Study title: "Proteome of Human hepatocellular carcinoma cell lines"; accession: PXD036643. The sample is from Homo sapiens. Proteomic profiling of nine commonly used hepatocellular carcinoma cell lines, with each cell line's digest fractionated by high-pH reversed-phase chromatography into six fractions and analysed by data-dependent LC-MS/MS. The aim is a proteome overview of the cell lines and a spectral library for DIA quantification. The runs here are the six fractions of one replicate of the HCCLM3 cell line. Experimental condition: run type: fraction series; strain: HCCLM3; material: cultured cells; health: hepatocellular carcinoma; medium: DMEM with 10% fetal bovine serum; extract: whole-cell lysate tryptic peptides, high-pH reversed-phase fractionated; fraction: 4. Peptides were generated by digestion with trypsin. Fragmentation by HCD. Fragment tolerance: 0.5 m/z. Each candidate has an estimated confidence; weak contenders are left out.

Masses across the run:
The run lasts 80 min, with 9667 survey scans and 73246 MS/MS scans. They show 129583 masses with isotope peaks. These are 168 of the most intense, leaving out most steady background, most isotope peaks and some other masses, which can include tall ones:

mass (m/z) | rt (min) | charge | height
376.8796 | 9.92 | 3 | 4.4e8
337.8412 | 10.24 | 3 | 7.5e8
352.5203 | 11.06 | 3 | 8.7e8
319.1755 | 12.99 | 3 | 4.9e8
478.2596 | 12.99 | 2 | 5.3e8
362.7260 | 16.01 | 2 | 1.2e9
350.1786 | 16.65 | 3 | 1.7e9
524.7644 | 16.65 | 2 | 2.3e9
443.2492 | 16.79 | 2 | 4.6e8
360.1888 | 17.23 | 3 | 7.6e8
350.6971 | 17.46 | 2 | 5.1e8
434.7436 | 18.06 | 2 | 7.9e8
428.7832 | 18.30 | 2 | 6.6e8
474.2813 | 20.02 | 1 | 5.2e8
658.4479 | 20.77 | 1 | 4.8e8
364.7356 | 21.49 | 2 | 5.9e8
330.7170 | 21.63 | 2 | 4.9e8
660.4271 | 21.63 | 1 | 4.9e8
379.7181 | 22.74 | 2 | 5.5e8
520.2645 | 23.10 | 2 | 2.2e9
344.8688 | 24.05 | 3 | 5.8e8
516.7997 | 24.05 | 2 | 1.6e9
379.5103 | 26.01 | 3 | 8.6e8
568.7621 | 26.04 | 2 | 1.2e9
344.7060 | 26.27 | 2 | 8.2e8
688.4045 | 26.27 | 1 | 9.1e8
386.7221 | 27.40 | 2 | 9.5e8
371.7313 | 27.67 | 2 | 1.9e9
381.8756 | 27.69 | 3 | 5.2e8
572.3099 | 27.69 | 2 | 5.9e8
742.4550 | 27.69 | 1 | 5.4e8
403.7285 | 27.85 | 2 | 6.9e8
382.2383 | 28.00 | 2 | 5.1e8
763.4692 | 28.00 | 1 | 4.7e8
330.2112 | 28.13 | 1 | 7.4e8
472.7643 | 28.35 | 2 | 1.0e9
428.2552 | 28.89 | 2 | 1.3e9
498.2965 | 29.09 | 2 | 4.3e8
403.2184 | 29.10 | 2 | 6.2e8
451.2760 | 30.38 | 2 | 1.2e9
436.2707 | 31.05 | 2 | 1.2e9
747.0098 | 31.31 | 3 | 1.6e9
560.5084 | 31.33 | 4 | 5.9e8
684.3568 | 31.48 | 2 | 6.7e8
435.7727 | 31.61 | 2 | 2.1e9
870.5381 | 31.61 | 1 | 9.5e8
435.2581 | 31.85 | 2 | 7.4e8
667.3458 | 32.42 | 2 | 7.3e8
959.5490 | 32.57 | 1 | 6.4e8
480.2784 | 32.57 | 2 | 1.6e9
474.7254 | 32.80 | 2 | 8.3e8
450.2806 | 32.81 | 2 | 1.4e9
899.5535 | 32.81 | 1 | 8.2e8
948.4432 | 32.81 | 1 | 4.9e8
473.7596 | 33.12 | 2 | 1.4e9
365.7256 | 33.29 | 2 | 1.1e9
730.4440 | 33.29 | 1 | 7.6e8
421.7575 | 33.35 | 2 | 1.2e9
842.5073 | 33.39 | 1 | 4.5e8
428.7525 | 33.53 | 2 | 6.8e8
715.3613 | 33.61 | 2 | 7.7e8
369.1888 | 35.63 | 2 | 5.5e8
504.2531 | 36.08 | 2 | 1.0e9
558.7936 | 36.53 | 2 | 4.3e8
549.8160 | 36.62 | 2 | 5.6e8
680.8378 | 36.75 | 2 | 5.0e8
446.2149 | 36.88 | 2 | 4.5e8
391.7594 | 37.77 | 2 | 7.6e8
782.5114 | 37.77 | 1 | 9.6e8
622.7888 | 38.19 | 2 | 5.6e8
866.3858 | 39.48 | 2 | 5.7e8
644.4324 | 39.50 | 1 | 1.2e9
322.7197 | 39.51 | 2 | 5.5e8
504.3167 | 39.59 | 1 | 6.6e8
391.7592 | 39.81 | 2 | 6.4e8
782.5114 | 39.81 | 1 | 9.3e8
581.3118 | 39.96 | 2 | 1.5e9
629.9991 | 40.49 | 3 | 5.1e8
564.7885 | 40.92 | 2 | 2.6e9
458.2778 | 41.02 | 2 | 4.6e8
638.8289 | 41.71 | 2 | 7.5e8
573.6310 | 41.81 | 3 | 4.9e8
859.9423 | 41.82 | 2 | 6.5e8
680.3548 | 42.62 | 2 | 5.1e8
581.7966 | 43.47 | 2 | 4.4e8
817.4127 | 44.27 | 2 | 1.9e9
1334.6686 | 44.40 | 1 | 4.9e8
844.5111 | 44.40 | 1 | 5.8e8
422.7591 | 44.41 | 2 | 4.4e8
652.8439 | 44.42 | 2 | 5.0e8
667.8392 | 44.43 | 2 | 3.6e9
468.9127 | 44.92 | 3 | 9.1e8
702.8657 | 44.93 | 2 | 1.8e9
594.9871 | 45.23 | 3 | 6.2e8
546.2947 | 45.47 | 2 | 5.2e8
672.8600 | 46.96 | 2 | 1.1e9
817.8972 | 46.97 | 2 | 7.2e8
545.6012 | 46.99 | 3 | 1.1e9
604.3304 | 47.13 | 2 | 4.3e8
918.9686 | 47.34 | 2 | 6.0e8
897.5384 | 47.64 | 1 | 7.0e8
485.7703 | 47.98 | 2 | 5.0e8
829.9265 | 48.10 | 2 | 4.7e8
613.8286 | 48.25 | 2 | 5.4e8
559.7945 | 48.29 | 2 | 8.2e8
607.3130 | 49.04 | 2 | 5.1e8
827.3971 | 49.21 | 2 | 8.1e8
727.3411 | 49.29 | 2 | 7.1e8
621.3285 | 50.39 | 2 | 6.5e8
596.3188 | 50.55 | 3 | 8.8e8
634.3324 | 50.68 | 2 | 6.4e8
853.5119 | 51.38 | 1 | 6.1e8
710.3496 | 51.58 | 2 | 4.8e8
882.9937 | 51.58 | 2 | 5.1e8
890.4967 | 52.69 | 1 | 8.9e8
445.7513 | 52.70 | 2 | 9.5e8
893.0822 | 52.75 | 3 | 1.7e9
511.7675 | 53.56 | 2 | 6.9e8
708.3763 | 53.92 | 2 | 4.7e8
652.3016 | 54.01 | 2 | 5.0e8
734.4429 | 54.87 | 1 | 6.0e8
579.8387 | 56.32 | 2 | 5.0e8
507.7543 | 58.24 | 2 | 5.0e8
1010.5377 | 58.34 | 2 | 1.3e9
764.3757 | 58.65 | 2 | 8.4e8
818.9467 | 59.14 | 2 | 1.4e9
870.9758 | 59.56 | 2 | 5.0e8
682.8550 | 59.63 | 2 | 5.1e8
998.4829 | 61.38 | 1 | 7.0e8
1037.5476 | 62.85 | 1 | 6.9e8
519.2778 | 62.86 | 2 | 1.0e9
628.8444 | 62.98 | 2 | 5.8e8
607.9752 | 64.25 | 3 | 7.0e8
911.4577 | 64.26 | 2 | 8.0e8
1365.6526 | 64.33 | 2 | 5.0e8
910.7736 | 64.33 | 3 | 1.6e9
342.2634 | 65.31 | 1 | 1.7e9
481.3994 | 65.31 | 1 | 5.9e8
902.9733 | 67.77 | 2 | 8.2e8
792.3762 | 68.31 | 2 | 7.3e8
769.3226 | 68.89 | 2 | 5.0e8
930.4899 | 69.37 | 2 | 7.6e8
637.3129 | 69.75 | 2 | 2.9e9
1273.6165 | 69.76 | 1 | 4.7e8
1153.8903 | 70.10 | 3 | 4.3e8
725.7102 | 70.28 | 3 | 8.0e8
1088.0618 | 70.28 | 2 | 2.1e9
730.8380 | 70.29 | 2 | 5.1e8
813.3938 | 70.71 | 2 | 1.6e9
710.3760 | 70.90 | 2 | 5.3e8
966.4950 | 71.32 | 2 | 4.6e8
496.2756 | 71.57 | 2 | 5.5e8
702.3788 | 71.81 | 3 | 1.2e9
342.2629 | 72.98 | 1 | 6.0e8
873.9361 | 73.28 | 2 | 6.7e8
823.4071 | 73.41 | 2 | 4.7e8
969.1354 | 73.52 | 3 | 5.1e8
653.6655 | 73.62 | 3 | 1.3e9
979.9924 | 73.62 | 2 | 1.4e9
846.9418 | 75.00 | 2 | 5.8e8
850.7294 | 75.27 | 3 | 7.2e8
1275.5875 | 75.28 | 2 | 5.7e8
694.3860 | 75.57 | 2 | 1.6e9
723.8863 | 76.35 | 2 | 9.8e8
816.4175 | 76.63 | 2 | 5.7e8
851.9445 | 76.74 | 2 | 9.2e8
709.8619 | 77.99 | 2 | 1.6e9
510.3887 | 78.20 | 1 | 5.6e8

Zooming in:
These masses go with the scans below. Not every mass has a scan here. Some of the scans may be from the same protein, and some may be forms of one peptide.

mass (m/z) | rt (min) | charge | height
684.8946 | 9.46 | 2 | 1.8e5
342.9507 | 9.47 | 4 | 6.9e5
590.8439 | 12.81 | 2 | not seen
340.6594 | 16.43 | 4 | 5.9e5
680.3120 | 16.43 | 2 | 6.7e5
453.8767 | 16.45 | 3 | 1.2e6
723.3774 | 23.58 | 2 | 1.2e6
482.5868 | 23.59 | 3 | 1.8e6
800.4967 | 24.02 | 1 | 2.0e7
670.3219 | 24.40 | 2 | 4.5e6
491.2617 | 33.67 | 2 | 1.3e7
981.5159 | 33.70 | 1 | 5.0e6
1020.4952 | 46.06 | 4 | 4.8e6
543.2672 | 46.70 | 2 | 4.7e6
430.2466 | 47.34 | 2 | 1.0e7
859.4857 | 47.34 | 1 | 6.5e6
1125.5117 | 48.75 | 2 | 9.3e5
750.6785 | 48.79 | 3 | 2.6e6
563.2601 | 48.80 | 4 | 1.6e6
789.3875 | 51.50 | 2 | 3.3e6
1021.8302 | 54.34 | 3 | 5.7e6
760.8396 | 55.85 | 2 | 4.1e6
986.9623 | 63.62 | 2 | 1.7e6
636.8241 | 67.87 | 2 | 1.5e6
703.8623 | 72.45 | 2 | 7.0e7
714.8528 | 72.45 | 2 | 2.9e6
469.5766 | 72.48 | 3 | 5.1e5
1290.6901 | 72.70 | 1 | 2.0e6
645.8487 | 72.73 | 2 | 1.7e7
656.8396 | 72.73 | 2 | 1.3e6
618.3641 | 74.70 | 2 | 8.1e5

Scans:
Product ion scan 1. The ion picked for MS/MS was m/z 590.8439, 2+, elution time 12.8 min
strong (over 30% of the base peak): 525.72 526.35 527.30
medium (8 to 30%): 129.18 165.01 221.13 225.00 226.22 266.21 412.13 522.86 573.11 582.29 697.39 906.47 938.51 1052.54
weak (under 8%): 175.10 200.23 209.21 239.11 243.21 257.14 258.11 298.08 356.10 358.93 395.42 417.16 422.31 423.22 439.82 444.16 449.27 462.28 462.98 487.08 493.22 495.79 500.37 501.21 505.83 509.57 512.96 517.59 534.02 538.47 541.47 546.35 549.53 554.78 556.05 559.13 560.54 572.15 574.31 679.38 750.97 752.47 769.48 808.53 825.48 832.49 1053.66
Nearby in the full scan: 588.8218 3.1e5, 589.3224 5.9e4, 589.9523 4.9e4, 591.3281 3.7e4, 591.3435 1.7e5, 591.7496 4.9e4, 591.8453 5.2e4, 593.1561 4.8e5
Interpretation: KNIQATLHQK (confident)
Protein: Early endosome antigen 1 (EEA1, Q15075)
What each peak is: 129.18 [y1-H2O or y2-H2O^2]; 225.00 [b2-H2O]; 243.21 [b2]; 257.14 [y2-H2O]; 258.11 [y2-NH3]; 412.13 [y3]; 679.38 [y6-H2O]; 697.39 [y6]; 752.47 [b7-NH3]; 769.48 [b7]; 825.48 [y7]; 906.47 [b8]; 938.51 [y8]; 1052.54 [y9]; 1053.66 [y9 13C]

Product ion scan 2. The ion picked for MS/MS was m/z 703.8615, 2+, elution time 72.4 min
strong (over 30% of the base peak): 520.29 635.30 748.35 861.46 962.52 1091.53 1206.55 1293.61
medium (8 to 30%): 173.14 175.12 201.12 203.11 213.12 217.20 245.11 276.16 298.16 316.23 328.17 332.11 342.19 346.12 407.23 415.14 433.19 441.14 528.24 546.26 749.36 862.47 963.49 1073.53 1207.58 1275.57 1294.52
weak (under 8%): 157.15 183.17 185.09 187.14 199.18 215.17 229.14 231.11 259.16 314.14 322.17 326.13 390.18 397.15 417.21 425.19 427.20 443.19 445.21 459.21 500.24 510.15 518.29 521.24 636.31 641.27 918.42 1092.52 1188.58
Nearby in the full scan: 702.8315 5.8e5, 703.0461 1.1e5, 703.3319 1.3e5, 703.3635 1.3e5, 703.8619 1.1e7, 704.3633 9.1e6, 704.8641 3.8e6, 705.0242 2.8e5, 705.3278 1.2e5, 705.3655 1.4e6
Interpretation: LSDETLIDIMTR (confident)
Protein: Hexokinase-1 (HK1, P19367)
What each peak is: 157.15 [y1-H2O]; 173.14 [a2]; 175.12 [y1]; 183.17 [b2-H2O]; 201.12 [b2]; 259.16 [y2-NH3]; 276.16 [y2]; 298.16 [b3-H2O]; 316.23 [b3]; 390.18 [y3-NH3]; 407.23 [y3]; 417.21 [a4]; 427.20 [b4-H2O]; 445.21 [b4]; 518.29 [a5]; 520.29 [y4]; 521.24 [y4 13C]; 528.24 [b5-H2O]; 546.26 [b5]; 635.30 [y5]; 636.31 [y5 13C]; 641.27 [b6-H2O]; 748.35 [y6]; 749.36 [y6 13C]; 861.46 [y7]; 862.47 [y7 13C]; 962.52 [y8]; 963.49 [y8 13C]; 1073.53 [y9-H2O]; 1091.53 [y9]; 1092.52 [y9 13C]; 1188.58 [y10-H2O]; 1206.55 [y10]; 1207.58 [y10 13C]; 1275.57 [y11-H2O]; 1293.61 [y11]; 1294.52 [y11 13C]

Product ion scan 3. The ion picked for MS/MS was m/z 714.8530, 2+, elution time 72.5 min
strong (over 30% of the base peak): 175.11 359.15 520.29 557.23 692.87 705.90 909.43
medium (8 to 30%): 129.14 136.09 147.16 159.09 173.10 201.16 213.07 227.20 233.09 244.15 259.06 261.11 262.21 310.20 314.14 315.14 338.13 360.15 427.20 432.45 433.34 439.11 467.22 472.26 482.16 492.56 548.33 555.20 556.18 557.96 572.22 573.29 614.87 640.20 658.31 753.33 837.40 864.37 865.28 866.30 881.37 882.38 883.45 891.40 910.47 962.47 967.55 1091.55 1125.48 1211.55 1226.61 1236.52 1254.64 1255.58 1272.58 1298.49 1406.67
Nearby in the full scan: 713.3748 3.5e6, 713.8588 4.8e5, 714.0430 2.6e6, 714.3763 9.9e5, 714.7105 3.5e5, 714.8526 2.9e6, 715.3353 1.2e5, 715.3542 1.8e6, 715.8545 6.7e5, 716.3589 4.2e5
Relative to scan 2, the neutral mass is about 21.98 Da heavier. Recurring here: scan 2's b2, y1, y4, y8 and y9. Moved by the same mass: scan 2's b3 to 338.13, b4 to 467.22.
Interpretation: LSDETLIDIMTR with a sodium ion in place of a proton (+21.982 Da) (unlocalised) (probable)
Protein: Hexokinase-1 (HK1, P19367)
What each peak is: 173.10 [a2]; 175.11 [y1]; 201.16 [b2]; 310.20 [a3]; 338.13 [b3]; 439.11 [a4]; 467.22 [b4]; 520.29 [y4]; 614.87 [y10^2]; 658.31 [y11^2]; 705.90 [p-H2O^2]; 881.37 [a8]; 891.40 [b8-H2O]; 909.43 [b8]; 910.47 [b8 13C]; 962.47 [y8]; 1091.55 [y9]; 1211.55 [y10-NH3]; 1226.61 [a11]; 1236.52 [b11-H2O]; 1254.64 [b11]; 1255.58 [b11 13C]

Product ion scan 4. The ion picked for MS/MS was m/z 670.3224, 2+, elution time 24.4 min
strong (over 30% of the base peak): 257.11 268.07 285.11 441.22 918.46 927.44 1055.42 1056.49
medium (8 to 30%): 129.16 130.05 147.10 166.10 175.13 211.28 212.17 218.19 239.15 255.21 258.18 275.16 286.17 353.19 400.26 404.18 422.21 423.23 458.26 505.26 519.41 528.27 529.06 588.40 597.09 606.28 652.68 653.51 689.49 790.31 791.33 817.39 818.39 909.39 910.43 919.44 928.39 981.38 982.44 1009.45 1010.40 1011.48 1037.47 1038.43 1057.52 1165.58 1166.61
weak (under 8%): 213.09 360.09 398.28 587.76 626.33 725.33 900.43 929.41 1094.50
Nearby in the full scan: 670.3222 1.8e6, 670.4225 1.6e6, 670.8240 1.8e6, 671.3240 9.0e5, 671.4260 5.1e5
Interpretation: FHHTFSTEIAK and a sodium ion in place of a proton (+21.982 Da), position not fixed by the fragments (probable)
Protein: Protein disulfide-isomerase A4 (PDIA4, P13667)
What each peak is: 129.16 [y1-H2O]; 130.05 [y1-NH3]; 147.10 [y1]; 218.19 [y2]; 257.11 [a2]; 285.11 [b2]; 404.18 [b3-H2O]; 422.21 [b3]; 505.26 [b4-H2O]; 528.27 [y9^2]; 587.76 [y10-H2O^2]; 817.39 [y7]; 818.39 [y7 13C]; 900.43 [y8-H2O]; 918.46 [y8]; 919.44 [y8 13C]; 981.38 [a8]; 1009.45 [b8]; 1010.40 [b8 13C]; 1037.47 [y9-H2O]; 1055.42 [y9]; 1056.49 [y9 13C]; 1094.50 [a9]

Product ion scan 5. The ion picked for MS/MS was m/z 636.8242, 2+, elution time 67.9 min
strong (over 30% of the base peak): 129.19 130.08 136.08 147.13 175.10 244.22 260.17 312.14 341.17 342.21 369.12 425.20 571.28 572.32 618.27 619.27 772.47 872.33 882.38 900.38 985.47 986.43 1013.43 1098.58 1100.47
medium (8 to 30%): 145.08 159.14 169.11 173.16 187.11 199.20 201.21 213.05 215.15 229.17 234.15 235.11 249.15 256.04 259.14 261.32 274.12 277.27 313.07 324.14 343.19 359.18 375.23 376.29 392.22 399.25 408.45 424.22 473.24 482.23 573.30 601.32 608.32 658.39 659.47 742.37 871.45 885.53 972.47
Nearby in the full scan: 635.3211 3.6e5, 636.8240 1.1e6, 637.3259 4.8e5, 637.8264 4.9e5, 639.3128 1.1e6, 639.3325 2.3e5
Interpretation: ATNDEIFSILK + a sodium ion in place of a proton (+21.982 Da) (site open) (probable)
Protein: Nuclear cap-binding protein subunit 1 (NCBP1, Q09161)
What each peak is: 145.08 [a2]; 147.13 [y1]; 173.16 [b2]; 259.14 [a3]; 260.17 [y2]; 424.22 [b4]; 425.20 [y7^2]; 601.32 [y10^2]; 882.38 [b8-H2O]; 900.38 [b8]; 1013.43 [b9]; 1100.47 [y9]

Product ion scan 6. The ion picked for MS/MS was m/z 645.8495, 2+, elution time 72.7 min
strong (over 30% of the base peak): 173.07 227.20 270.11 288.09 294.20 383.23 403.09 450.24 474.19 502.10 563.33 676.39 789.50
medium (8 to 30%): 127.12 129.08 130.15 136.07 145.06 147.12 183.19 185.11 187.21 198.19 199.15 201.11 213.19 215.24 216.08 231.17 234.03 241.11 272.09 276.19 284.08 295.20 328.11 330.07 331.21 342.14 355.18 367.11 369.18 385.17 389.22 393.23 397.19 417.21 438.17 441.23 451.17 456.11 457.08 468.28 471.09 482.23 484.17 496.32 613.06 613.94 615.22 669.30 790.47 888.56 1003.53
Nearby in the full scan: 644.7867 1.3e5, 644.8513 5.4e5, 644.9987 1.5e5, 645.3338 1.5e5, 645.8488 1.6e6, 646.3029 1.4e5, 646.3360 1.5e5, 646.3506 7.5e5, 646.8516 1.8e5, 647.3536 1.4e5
Interpretation: DGDDVIIIGVFK (confident)
Protein: Protein disulfide-isomerase A4 (PDIA4, P13667)
What each peak is: 129.08 [y1-H2O]; 145.06 [a2]; 147.12 [y1]; 173.07 [b2]; 270.11 [b3-H2O]; 276.19 [y2-H2O]; 288.09 [b3]; 294.20 [y2]; 385.17 [b4-H2O]; 393.23 [y3]; 403.09 [b4]; 450.24 [y4]; 451.17 [y4 13C]; 474.19 [a5]; 484.17 [b5-H2O]; 502.10 [b5]; 563.33 [y5]; 615.22 [b6]; 676.39 [y6]; 789.50 [y7]; 790.47 [y7 13C]; 888.56 [y8]; 1003.53 [y9]

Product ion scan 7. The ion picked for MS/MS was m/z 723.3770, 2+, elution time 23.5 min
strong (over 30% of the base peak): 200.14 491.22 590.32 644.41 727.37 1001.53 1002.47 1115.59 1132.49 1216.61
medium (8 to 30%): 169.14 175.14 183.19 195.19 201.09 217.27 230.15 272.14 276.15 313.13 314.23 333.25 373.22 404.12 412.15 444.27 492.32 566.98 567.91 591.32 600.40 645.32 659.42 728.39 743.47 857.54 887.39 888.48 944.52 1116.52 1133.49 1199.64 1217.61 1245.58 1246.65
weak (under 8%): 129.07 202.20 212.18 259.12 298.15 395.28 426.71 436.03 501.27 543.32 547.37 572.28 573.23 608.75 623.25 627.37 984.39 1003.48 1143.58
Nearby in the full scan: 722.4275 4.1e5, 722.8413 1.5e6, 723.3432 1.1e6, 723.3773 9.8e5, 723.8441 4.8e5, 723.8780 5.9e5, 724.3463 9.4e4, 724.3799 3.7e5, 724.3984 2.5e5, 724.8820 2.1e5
Interpretation: TQTNGSNVPFKPR (confident)
Protein: General transcription factor II-I (GTF2I, P78347)
What each peak is: 175.14 [y1]; 212.18 [b2-H2O]; 230.15 [b2]; 272.14 [y2]; 313.13 [b3-H2O]; 501.27 [y9^2]; 547.37 [y4]; 572.28 [b6-NH3]; 608.75 [y11^2]; 627.37 [y5-NH3]; 644.41 [y5]; 645.32 [y5 13C]; 743.47 [y6]; 857.54 [y7]; 944.52 [y8]; 1001.53 [y9]; 1002.47 [y9 13C]; 1115.59 [y10]; 1116.52 [y10 13C]; 1199.64 [y11-NH3]; 1216.61 [y11]; 1217.61 [y11 13C]

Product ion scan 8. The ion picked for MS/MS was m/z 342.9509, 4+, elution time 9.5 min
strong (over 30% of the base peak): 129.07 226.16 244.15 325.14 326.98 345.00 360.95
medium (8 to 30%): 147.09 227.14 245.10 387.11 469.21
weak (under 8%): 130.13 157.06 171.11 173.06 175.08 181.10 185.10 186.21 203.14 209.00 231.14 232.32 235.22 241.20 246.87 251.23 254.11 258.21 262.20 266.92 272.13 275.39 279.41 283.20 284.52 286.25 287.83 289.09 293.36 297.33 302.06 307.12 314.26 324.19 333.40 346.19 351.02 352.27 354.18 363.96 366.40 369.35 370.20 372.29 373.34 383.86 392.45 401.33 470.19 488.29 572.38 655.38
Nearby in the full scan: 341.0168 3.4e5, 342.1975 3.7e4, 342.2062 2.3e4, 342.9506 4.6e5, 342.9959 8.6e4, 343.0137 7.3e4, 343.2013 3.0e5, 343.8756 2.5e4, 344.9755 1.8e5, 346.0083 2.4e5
Interpretation: KGKPSSDTVPKPK (confident)
Protein: DNA topoisomerase 2-beta (TOP2B, Q02880)
What each peak is: 129.07 [y1-H2O]; 147.09 [y1]; 226.16 [y2-H2O]; 244.15 [y2]; 314.26 [b3]; 372.29 [y3]; 469.21 [y4]

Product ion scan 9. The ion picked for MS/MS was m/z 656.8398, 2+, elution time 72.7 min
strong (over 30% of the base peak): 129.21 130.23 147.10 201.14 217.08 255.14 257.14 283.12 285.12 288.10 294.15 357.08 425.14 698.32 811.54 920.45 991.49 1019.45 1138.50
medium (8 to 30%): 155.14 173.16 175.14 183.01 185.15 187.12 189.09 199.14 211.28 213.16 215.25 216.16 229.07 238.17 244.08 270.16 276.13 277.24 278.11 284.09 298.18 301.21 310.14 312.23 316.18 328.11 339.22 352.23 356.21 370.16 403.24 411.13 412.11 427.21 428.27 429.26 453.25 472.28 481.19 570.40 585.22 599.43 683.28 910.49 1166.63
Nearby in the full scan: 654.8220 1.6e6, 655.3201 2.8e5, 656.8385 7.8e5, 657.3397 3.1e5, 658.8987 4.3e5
Interpretation: not identified

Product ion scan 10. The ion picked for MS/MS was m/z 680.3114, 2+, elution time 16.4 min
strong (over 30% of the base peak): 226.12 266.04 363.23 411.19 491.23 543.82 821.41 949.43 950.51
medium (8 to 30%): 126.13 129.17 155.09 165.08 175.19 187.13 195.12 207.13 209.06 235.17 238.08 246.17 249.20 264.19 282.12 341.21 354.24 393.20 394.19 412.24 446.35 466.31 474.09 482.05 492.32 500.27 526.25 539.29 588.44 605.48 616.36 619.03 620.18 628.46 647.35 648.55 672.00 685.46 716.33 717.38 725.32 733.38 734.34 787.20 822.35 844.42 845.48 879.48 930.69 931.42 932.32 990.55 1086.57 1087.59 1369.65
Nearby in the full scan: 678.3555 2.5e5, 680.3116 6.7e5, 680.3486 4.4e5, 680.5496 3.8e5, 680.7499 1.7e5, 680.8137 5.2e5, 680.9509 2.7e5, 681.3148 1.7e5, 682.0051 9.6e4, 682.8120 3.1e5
Interpretation: SWHQSSFHSTR (confident)
Protein: Plakophilin-2 (PKP2, Q99959)
What each peak is: 175.19 [y1]; 246.17 [a2]; 363.23 [y3]; 393.20 [b3-H2O]; 411.19 [b3]; 412.24 [b3 13C]; 500.27 [y4]; 539.29 [b4]; 543.82 [y9^2]; 647.35 [y5]; 716.33 [y6-H2O]; 734.34 [y6]; 821.41 [y7]; 822.35 [y7 13C]; 931.42 [y8-H2O]; 949.43 [y8]; 950.51 [y8 13C]; 1086.57 [y9]; 1087.59 [y9 13C]

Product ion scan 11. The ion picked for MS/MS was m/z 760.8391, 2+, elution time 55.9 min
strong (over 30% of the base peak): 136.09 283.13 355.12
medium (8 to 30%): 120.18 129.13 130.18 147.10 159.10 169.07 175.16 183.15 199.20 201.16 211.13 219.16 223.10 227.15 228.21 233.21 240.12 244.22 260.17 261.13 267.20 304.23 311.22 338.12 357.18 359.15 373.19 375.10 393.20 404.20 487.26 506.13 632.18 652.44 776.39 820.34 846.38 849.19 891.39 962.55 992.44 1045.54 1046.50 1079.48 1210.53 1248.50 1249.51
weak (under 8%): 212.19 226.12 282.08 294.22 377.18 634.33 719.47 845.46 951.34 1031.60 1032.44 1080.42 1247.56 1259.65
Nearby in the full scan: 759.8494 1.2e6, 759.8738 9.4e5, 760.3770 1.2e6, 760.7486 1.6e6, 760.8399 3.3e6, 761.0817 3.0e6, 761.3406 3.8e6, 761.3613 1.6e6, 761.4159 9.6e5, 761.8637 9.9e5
Interpretation: FYMSTDC[+57.0215]ENLLK (confident)
Protein: Serine/threonine-protein kinase MARK2 (MARK2, Q7KZI7) (or a close relative)
What each peak is: 129.13 [y1-H2O]; 136.09 [imm(Y)]; 147.10 [y1]; 260.17 [y2]; 283.13 [a2]; 311.22 [b2]; 355.12 [y3-H2O]; 373.19 [y3]; 487.26 [y4]; 776.39 [y6]; 891.39 [y7]; 992.44 [y8]; 1079.48 [y9]; 1080.42 [y9 13C]; 1210.53 [y10]

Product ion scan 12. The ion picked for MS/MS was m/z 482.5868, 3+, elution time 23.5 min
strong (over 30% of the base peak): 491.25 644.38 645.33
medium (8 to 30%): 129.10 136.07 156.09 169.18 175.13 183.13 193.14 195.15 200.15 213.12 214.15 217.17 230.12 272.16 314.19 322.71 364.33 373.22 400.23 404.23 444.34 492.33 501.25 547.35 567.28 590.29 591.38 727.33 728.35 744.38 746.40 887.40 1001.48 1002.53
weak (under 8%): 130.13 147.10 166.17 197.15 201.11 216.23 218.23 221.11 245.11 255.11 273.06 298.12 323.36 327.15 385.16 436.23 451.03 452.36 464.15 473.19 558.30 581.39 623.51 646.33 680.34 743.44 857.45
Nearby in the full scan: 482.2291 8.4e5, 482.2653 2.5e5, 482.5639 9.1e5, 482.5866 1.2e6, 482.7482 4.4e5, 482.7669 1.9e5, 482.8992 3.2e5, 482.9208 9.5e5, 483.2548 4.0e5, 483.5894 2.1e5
The same neutral mass as scan 7, at another charge and at about the same time. Shared peaks include scan 7's y1, y2, y4, y5, y6, y7, y9 and y9^2.
Interpretation: TQTNGSNVPFKPR (confident)
Protein: General transcription factor II-I (GTF2I, P78347)
What each peak is: 175.13 [y1]; 213.12 [b2-NH3]; 230.12 [b2]; 255.11 [y2-NH3]; 272.16 [y2]; 322.71 [y5^2]; 400.23 [y3]; 501.25 [y9^2]; 547.35 [y4]; 558.30 [y10^2]; 644.38 [y5]; 645.33 [y5 13C]; 743.44 [y6]; 857.45 [y7]; 1001.48 [y9]; 1002.53 [y9 13C]

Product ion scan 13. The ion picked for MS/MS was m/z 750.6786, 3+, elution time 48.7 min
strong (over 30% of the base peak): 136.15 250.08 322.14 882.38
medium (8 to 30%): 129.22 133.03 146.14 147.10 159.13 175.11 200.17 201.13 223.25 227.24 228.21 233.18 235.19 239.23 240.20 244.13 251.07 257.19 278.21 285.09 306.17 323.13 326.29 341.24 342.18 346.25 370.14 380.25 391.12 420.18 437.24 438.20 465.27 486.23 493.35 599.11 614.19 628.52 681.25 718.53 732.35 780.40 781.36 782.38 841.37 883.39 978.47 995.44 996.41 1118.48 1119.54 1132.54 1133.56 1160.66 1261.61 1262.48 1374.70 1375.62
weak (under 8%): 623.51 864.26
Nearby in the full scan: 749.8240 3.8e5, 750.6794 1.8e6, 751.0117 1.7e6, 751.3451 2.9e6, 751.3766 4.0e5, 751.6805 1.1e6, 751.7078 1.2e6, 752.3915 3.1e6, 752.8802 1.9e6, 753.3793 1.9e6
Interpretation: NYC[+57.0215]STHLLEHITTNEDFR (confident)
Protein: Protein phosphatase 1B (PPM1B, O75688)
What each peak is: 136.15 [imm(Y)]; 175.11 [y1]; 250.08 [a2]; 278.21 [b2]; 322.14 [y2]; 391.12 [y6^2]; 420.18 [b3-H2O or y3-NH3]; 437.24 [y3]; 628.52 [b10^2]; 781.36 [y6]; 782.38 [y6 13C]; 864.26 [y7-H2O]; 882.38 [y7]; 883.39 [y7 13C]; 995.44 [y8]; 1118.48 [b9]; 1119.54 [b9 13C]; 1132.54 [y9]; 1133.56 [y9 13C]; 1261.61 [y10]; 1374.70 [y11]; 1375.62 [y11 13C]

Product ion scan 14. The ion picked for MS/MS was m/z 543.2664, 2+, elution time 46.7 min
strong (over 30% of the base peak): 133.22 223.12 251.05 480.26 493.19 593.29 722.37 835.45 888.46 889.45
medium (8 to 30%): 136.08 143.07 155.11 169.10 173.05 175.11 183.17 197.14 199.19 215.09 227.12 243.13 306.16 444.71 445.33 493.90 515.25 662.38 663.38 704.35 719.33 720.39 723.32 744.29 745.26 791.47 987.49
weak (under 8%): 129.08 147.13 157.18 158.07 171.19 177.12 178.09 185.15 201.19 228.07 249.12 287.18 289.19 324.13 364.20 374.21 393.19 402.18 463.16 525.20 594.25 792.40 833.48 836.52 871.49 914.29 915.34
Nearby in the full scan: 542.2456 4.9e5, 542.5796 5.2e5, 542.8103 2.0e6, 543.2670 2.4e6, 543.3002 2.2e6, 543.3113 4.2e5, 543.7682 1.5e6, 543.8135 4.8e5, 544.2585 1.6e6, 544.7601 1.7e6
Interpretation: SYLEISSMR (confident)
Protein: General transcription factor II-I (GTF2I, P78347)
What each peak is: 136.08 [imm(Y)]; 157.18 [y1-H2O]; 175.11 [y1]; 223.12 [a2]; 251.05 [b2]; 289.19 [y2-NH3]; 306.16 [y2]; 364.20 [b3]; 393.19 [y3]; 463.16 [y4-NH3]; 480.26 [y4]; 493.19 [b4]; 593.29 [y5]; 594.25 [y5 13C]; 704.35 [y6-H2O]; 722.37 [y6]; 723.32 [y6 13C]; 835.45 [y7]; 836.52 [y7 13C]

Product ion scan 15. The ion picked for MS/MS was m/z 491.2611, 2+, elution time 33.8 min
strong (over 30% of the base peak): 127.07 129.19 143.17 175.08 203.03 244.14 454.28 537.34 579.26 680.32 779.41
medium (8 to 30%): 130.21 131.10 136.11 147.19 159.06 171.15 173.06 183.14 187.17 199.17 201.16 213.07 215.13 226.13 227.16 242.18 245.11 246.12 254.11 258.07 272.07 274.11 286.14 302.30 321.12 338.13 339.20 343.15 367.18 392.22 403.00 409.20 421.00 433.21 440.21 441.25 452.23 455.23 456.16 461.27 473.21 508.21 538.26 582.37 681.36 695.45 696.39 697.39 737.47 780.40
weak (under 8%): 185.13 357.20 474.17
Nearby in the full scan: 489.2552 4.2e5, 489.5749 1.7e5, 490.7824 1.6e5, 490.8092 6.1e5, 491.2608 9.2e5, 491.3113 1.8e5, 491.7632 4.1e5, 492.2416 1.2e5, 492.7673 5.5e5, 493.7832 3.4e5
Interpretation: AMVTAVAYR (confident)
Protein: Hexokinase-1 (HK1, P19367) (or a close relative)
What each peak is: 136.11 [imm(Y)]; 175.08 [y1 or a2]; 185.13 [b2-H2O]; 203.03 [b2]; 274.11 [a3]; 321.12 [y2-NH3]; 338.13 [y2]; 409.20 [y3]; 474.17 [b5]; 508.21 [y4]; 579.26 [y5]; 680.32 [y6]; 681.36 [y6 13C]; 779.41 [y7]; 780.40 [y7 13C]

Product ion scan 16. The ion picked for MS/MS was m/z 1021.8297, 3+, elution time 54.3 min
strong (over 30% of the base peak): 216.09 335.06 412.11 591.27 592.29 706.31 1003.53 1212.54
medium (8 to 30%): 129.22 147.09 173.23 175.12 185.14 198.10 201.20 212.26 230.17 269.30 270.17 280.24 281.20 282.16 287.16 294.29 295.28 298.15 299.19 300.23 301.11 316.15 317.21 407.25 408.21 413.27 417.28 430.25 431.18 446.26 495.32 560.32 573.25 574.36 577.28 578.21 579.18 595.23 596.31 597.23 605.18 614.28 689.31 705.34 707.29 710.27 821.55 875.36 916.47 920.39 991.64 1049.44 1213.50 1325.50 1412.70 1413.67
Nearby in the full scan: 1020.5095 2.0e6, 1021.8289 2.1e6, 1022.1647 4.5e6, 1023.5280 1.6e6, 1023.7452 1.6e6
Interpretation: NTALETLHQNSITQVSIYEVDKQDC[+57.0215]R selected as M+1 (probable)
Protein: Actin-related protein 2/3 complex subunit 1A (ARPC1A, Q92747)
What each peak is: 175.12 [y1]; 198.10 [b2-H2O]; 216.09 [b2]; 270.17 [b3-NH3]; 287.16 [b3]; 335.06 [y2]; 578.21 [y4]; 689.31 [y5-NH3]; 706.31 [y5]; 707.29 [y5 13C]; 920.39 [y7]; 1049.44 [y8]; 1212.54 [y9]; 1213.50 [y9 13C]; 1325.50 [y10]; 1412.70 [y11]; 1413.67 [y11 13C]

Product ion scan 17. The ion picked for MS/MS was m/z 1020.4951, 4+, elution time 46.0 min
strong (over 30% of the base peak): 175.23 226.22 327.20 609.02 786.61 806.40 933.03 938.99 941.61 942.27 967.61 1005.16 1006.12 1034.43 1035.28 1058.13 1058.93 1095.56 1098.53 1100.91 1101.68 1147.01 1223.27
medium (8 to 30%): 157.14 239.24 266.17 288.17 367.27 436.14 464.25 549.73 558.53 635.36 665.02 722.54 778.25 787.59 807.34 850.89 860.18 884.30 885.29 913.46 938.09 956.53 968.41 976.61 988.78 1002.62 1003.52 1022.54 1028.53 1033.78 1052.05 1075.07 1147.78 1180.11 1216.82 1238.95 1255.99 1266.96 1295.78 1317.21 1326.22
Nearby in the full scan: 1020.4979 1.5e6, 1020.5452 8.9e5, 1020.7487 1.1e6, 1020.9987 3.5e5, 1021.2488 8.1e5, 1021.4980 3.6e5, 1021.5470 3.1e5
Interpretation: EWPQTHQASISYTGPTERPPNEPEETPVQRPSLYR selected as M+1 (probable)
Protein: Acylglycerol kinase, mitochondrial (AGK, Q53H12)
What each peak is: 157.14 [y1-H2O]; 175.23 [y1]; 226.22 [y3^2]; 288.17 [a2]; 558.53 [y9^2]; 609.02 [y10^2]; 635.36 [y5]; 722.54 [y18^3]; 786.61 [y13^2]; 850.89 [y14^2 or y22^3]; 956.53 [y16^2]; 967.61 [y25^3]; 988.78 [b26^3]; 1005.16 [y17^2]; 1034.43 [y27^3]; 1058.13 [y28^3]; 1100.91 [y29^3]; 1180.11 [y31^3]; 1216.82 [y10]

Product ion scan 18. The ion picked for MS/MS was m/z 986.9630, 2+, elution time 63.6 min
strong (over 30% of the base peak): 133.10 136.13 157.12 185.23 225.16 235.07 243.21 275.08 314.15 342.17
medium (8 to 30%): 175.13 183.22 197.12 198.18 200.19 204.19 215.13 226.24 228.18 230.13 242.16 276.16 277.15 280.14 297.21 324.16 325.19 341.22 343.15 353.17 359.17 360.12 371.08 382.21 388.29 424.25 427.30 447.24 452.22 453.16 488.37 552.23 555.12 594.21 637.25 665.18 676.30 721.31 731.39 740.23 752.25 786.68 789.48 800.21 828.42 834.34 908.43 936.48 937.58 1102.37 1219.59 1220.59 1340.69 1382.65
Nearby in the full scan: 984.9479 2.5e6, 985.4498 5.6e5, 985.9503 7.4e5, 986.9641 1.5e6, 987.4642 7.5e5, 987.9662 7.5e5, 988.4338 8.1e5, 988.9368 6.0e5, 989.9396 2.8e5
Interpretation: AIELQPHFPDAYC[+57.0215]NLAN (confident)
Protein: UDP-N-acetylglucosamine--peptide N-acetylglucosaminyltransferase 110 kDa subunit (OGT, O15294)
What each peak is: 133.10 [y1]; 136.13 [imm(Y)]; 157.12 [a2]; 185.23 [b2]; 204.19 [y2]; 314.15 [b3]; 427.30 [b4]; 789.48 [b7]; 936.48 [b8]; 937.58 [b8 13C]; 1219.59 [b11]; 1220.59 [b11 13C]; 1382.65 [b12]

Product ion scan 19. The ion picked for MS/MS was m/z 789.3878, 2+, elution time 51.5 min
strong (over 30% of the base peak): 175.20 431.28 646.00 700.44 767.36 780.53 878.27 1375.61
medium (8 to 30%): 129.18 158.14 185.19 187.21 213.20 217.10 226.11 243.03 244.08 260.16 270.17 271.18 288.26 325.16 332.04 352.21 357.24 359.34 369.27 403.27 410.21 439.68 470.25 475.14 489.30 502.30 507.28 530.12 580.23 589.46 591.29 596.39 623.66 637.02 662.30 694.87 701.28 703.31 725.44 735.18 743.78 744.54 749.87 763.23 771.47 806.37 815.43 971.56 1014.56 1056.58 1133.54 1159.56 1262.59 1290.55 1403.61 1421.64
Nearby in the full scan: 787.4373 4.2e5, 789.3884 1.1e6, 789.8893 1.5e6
Interpretation: ATDC[+57.0215]VGHDVVTLLR plus a sodium ion in place of a proton (+21.982 Da), site not determined (probable)
Protein: Hexokinase-1 (HK1, P19367)
What each peak is: 158.14 [y1-NH3]; 175.20 [y1]; 270.17 [y2-H2O]; 271.18 [y2-NH3]; 288.26 [y2]; 470.25 [b4]; 489.30 [b9^2]; 502.30 [y4]; 589.46 [b11^2]; 646.00 [b12^2]; 700.44 [y6]; 701.28 [y6 13C]; 703.31 [y12^2]; 763.23 [b7]; 780.53 [p-H2O^2]; 815.43 [y7]; 878.27 [b8]; 1159.56 [b11-H2O]; 1290.55 [b12]; 1403.61 [b13]

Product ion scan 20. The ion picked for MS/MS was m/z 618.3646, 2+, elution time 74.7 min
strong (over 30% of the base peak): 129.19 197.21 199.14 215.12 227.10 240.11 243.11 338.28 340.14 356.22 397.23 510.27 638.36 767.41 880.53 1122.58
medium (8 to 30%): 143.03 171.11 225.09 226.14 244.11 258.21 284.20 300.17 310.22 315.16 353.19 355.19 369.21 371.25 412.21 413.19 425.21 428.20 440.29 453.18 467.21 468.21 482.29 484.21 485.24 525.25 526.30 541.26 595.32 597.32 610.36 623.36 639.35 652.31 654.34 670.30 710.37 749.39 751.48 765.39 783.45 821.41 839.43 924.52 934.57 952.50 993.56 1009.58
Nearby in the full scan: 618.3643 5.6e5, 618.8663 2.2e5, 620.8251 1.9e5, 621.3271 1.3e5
Interpretation: LIEKLIIDEK with a sodium ion in place of a proton (+21.982 Da); the site is not settled (probable)
Protein: Nuclear inhibitor of protein phosphatase 1 (PPP1R8, Q12972)
What each peak is: 129.19 [y1-H2O]; 199.14 [a2]; 227.10 [b2]; 338.28 [b3-H2O]; 356.22 [b3]; 413.19 [y3]; 467.21 [b4-NH3]; 484.21 [b4]; 526.30 [y4]; 597.32 [b5]; 639.35 [y5]; 710.37 [b6]; 880.53 [y7]; 1009.58 [y8]; 1122.58 [y9]

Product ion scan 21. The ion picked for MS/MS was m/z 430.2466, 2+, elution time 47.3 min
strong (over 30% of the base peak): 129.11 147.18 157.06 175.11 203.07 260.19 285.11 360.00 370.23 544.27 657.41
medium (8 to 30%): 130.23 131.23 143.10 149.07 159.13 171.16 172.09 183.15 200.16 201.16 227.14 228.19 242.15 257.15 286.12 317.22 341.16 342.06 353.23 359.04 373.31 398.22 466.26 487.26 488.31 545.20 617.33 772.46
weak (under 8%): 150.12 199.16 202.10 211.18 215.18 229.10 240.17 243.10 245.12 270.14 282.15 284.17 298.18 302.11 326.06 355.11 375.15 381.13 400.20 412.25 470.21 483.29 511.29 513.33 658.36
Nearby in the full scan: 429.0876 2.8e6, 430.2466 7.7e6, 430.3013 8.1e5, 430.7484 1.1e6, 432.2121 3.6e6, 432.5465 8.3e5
Interpretation: SDLGNLLK (confident)
Protein: UDP-N-acetylglucosamine--peptide N-acetylglucosaminyltransferase 110 kDa subunit (OGT, O15294)
What each peak is: 129.11 [y1-H2O]; 147.18 [y1]; 175.11 [a2]; 203.07 [b2]; 242.15 [y2-H2O]; 260.19 [y2]; 298.18 [b3-H2O]; 355.11 [b4-H2O]; 373.31 [y3]; 487.26 [y4 or b5]; 544.27 [y5]; 545.20 [y5 13C]; 657.41 [y6]; 658.36 [y6 13C]; 772.46 [y7]

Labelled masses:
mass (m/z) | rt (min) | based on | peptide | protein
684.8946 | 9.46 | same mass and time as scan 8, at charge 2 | KGKPSSDTVPKPK | TOP2B
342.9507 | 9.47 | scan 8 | KGKPSSDTVPKPK | TOP2B
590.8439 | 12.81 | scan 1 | KNIQATLHQK | EEA1
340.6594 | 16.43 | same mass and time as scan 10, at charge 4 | SWHQSSFHSTR | PKP2
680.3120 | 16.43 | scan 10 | SWHQSSFHSTR | PKP2
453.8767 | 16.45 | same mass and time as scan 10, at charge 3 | SWHQSSFHSTR | PKP2
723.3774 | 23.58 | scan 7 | TQTNGSNVPFKPR | GTF2I
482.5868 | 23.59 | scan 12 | TQTNGSNVPFKPR | GTF2I
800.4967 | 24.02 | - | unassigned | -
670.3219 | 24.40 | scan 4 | FHHTFSTEIAK, carrying a sodium ion in place of a proton (+21.982 Da) at an undetermined site | PDIA4
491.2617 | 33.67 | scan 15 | AMVTAVAYR | HK1 (or a close relative)
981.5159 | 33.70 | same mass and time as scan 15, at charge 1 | AMVTAVAYR | HK1 (or a close relative)
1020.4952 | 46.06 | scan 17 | EWPQTHQASISYTGPTERPPNEPEETPVQRPSLYR selected as M+1 | AGK
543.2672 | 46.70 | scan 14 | SYLEISSMR | GTF2I
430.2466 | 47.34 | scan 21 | SDLGNLLK | OGT
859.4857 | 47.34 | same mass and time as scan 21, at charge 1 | SDLGNLLK | OGT
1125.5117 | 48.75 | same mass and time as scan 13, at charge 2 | NYC[+57.0215]STHLLEHITTNEDFR | PPM1B
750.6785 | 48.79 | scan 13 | NYC[+57.0215]STHLLEHITTNEDFR | PPM1B
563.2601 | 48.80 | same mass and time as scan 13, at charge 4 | NYC[+57.0215]STHLLEHITTNEDFR | PPM1B
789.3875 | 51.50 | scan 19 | ATDC[+57.0215]VGHDVVTLLR and a sodium ion in place of a proton (+21.982 Da), position not fixed by the fragments | HK1
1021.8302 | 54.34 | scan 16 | NTALETLHQNSITQVSIYEVDKQDC[+57.0215]R selected as M+1 | ARPC1A
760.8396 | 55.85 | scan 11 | FYMSTDC[+57.0215]ENLLK | MARK2 (or a close relative)
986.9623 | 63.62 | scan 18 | AIELQPHFPDAYC[+57.0215]NLAN | OGT
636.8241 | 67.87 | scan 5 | ATNDEIFSILK + a sodium ion in place of a proton (+21.982 Da) (site open) | NCBP1
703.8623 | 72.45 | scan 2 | LSDETLIDIMTR | HK1
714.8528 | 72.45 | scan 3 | LSDETLIDIMTR with a sodium ion in place of a proton (+21.982 Da); the site is not settled | HK1
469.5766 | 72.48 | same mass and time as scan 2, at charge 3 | LSDETLIDIMTR | HK1
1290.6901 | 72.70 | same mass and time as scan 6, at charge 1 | DGDDVIIIGVFK | PDIA4
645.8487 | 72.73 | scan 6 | DGDDVIIIGVFK | PDIA4
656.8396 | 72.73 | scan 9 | unassigned | -
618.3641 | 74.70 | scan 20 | LIEKLIIDEK with a sodium ion in place of a proton (+21.982 Da) (unlocalised) | PPP1R8

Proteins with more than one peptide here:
- Scans 2, 3, 15 and 19: 3 peptides of Hexokinase-1 (HK1, P19367). These scans cover residues 31-42, 454-462 and 625-638 of its 917 residues. 1 of the peptides could also come from a close relative.
- Scans 4 and 6: 2 peptides of Protein disulfide-isomerase A4 (PDIA4, P13667). These scans cover residues 302-313 and 336-346 of its 645 residues.
- Scans 7, 12 and 14: 2 peptides of General transcription factor II-I (GTF2I, P78347). These scans cover residues 705-717 and 919-927 of its 998 residues.
- Scans 18 and 21: 2 peptides of UDP-N-acetylglucosamine--peptide N-acetylglucosaminyltransferase 110 kDa subunit (OGT, O15294). These scans cover residues 161-168 and 285-301 of its 1046 residues.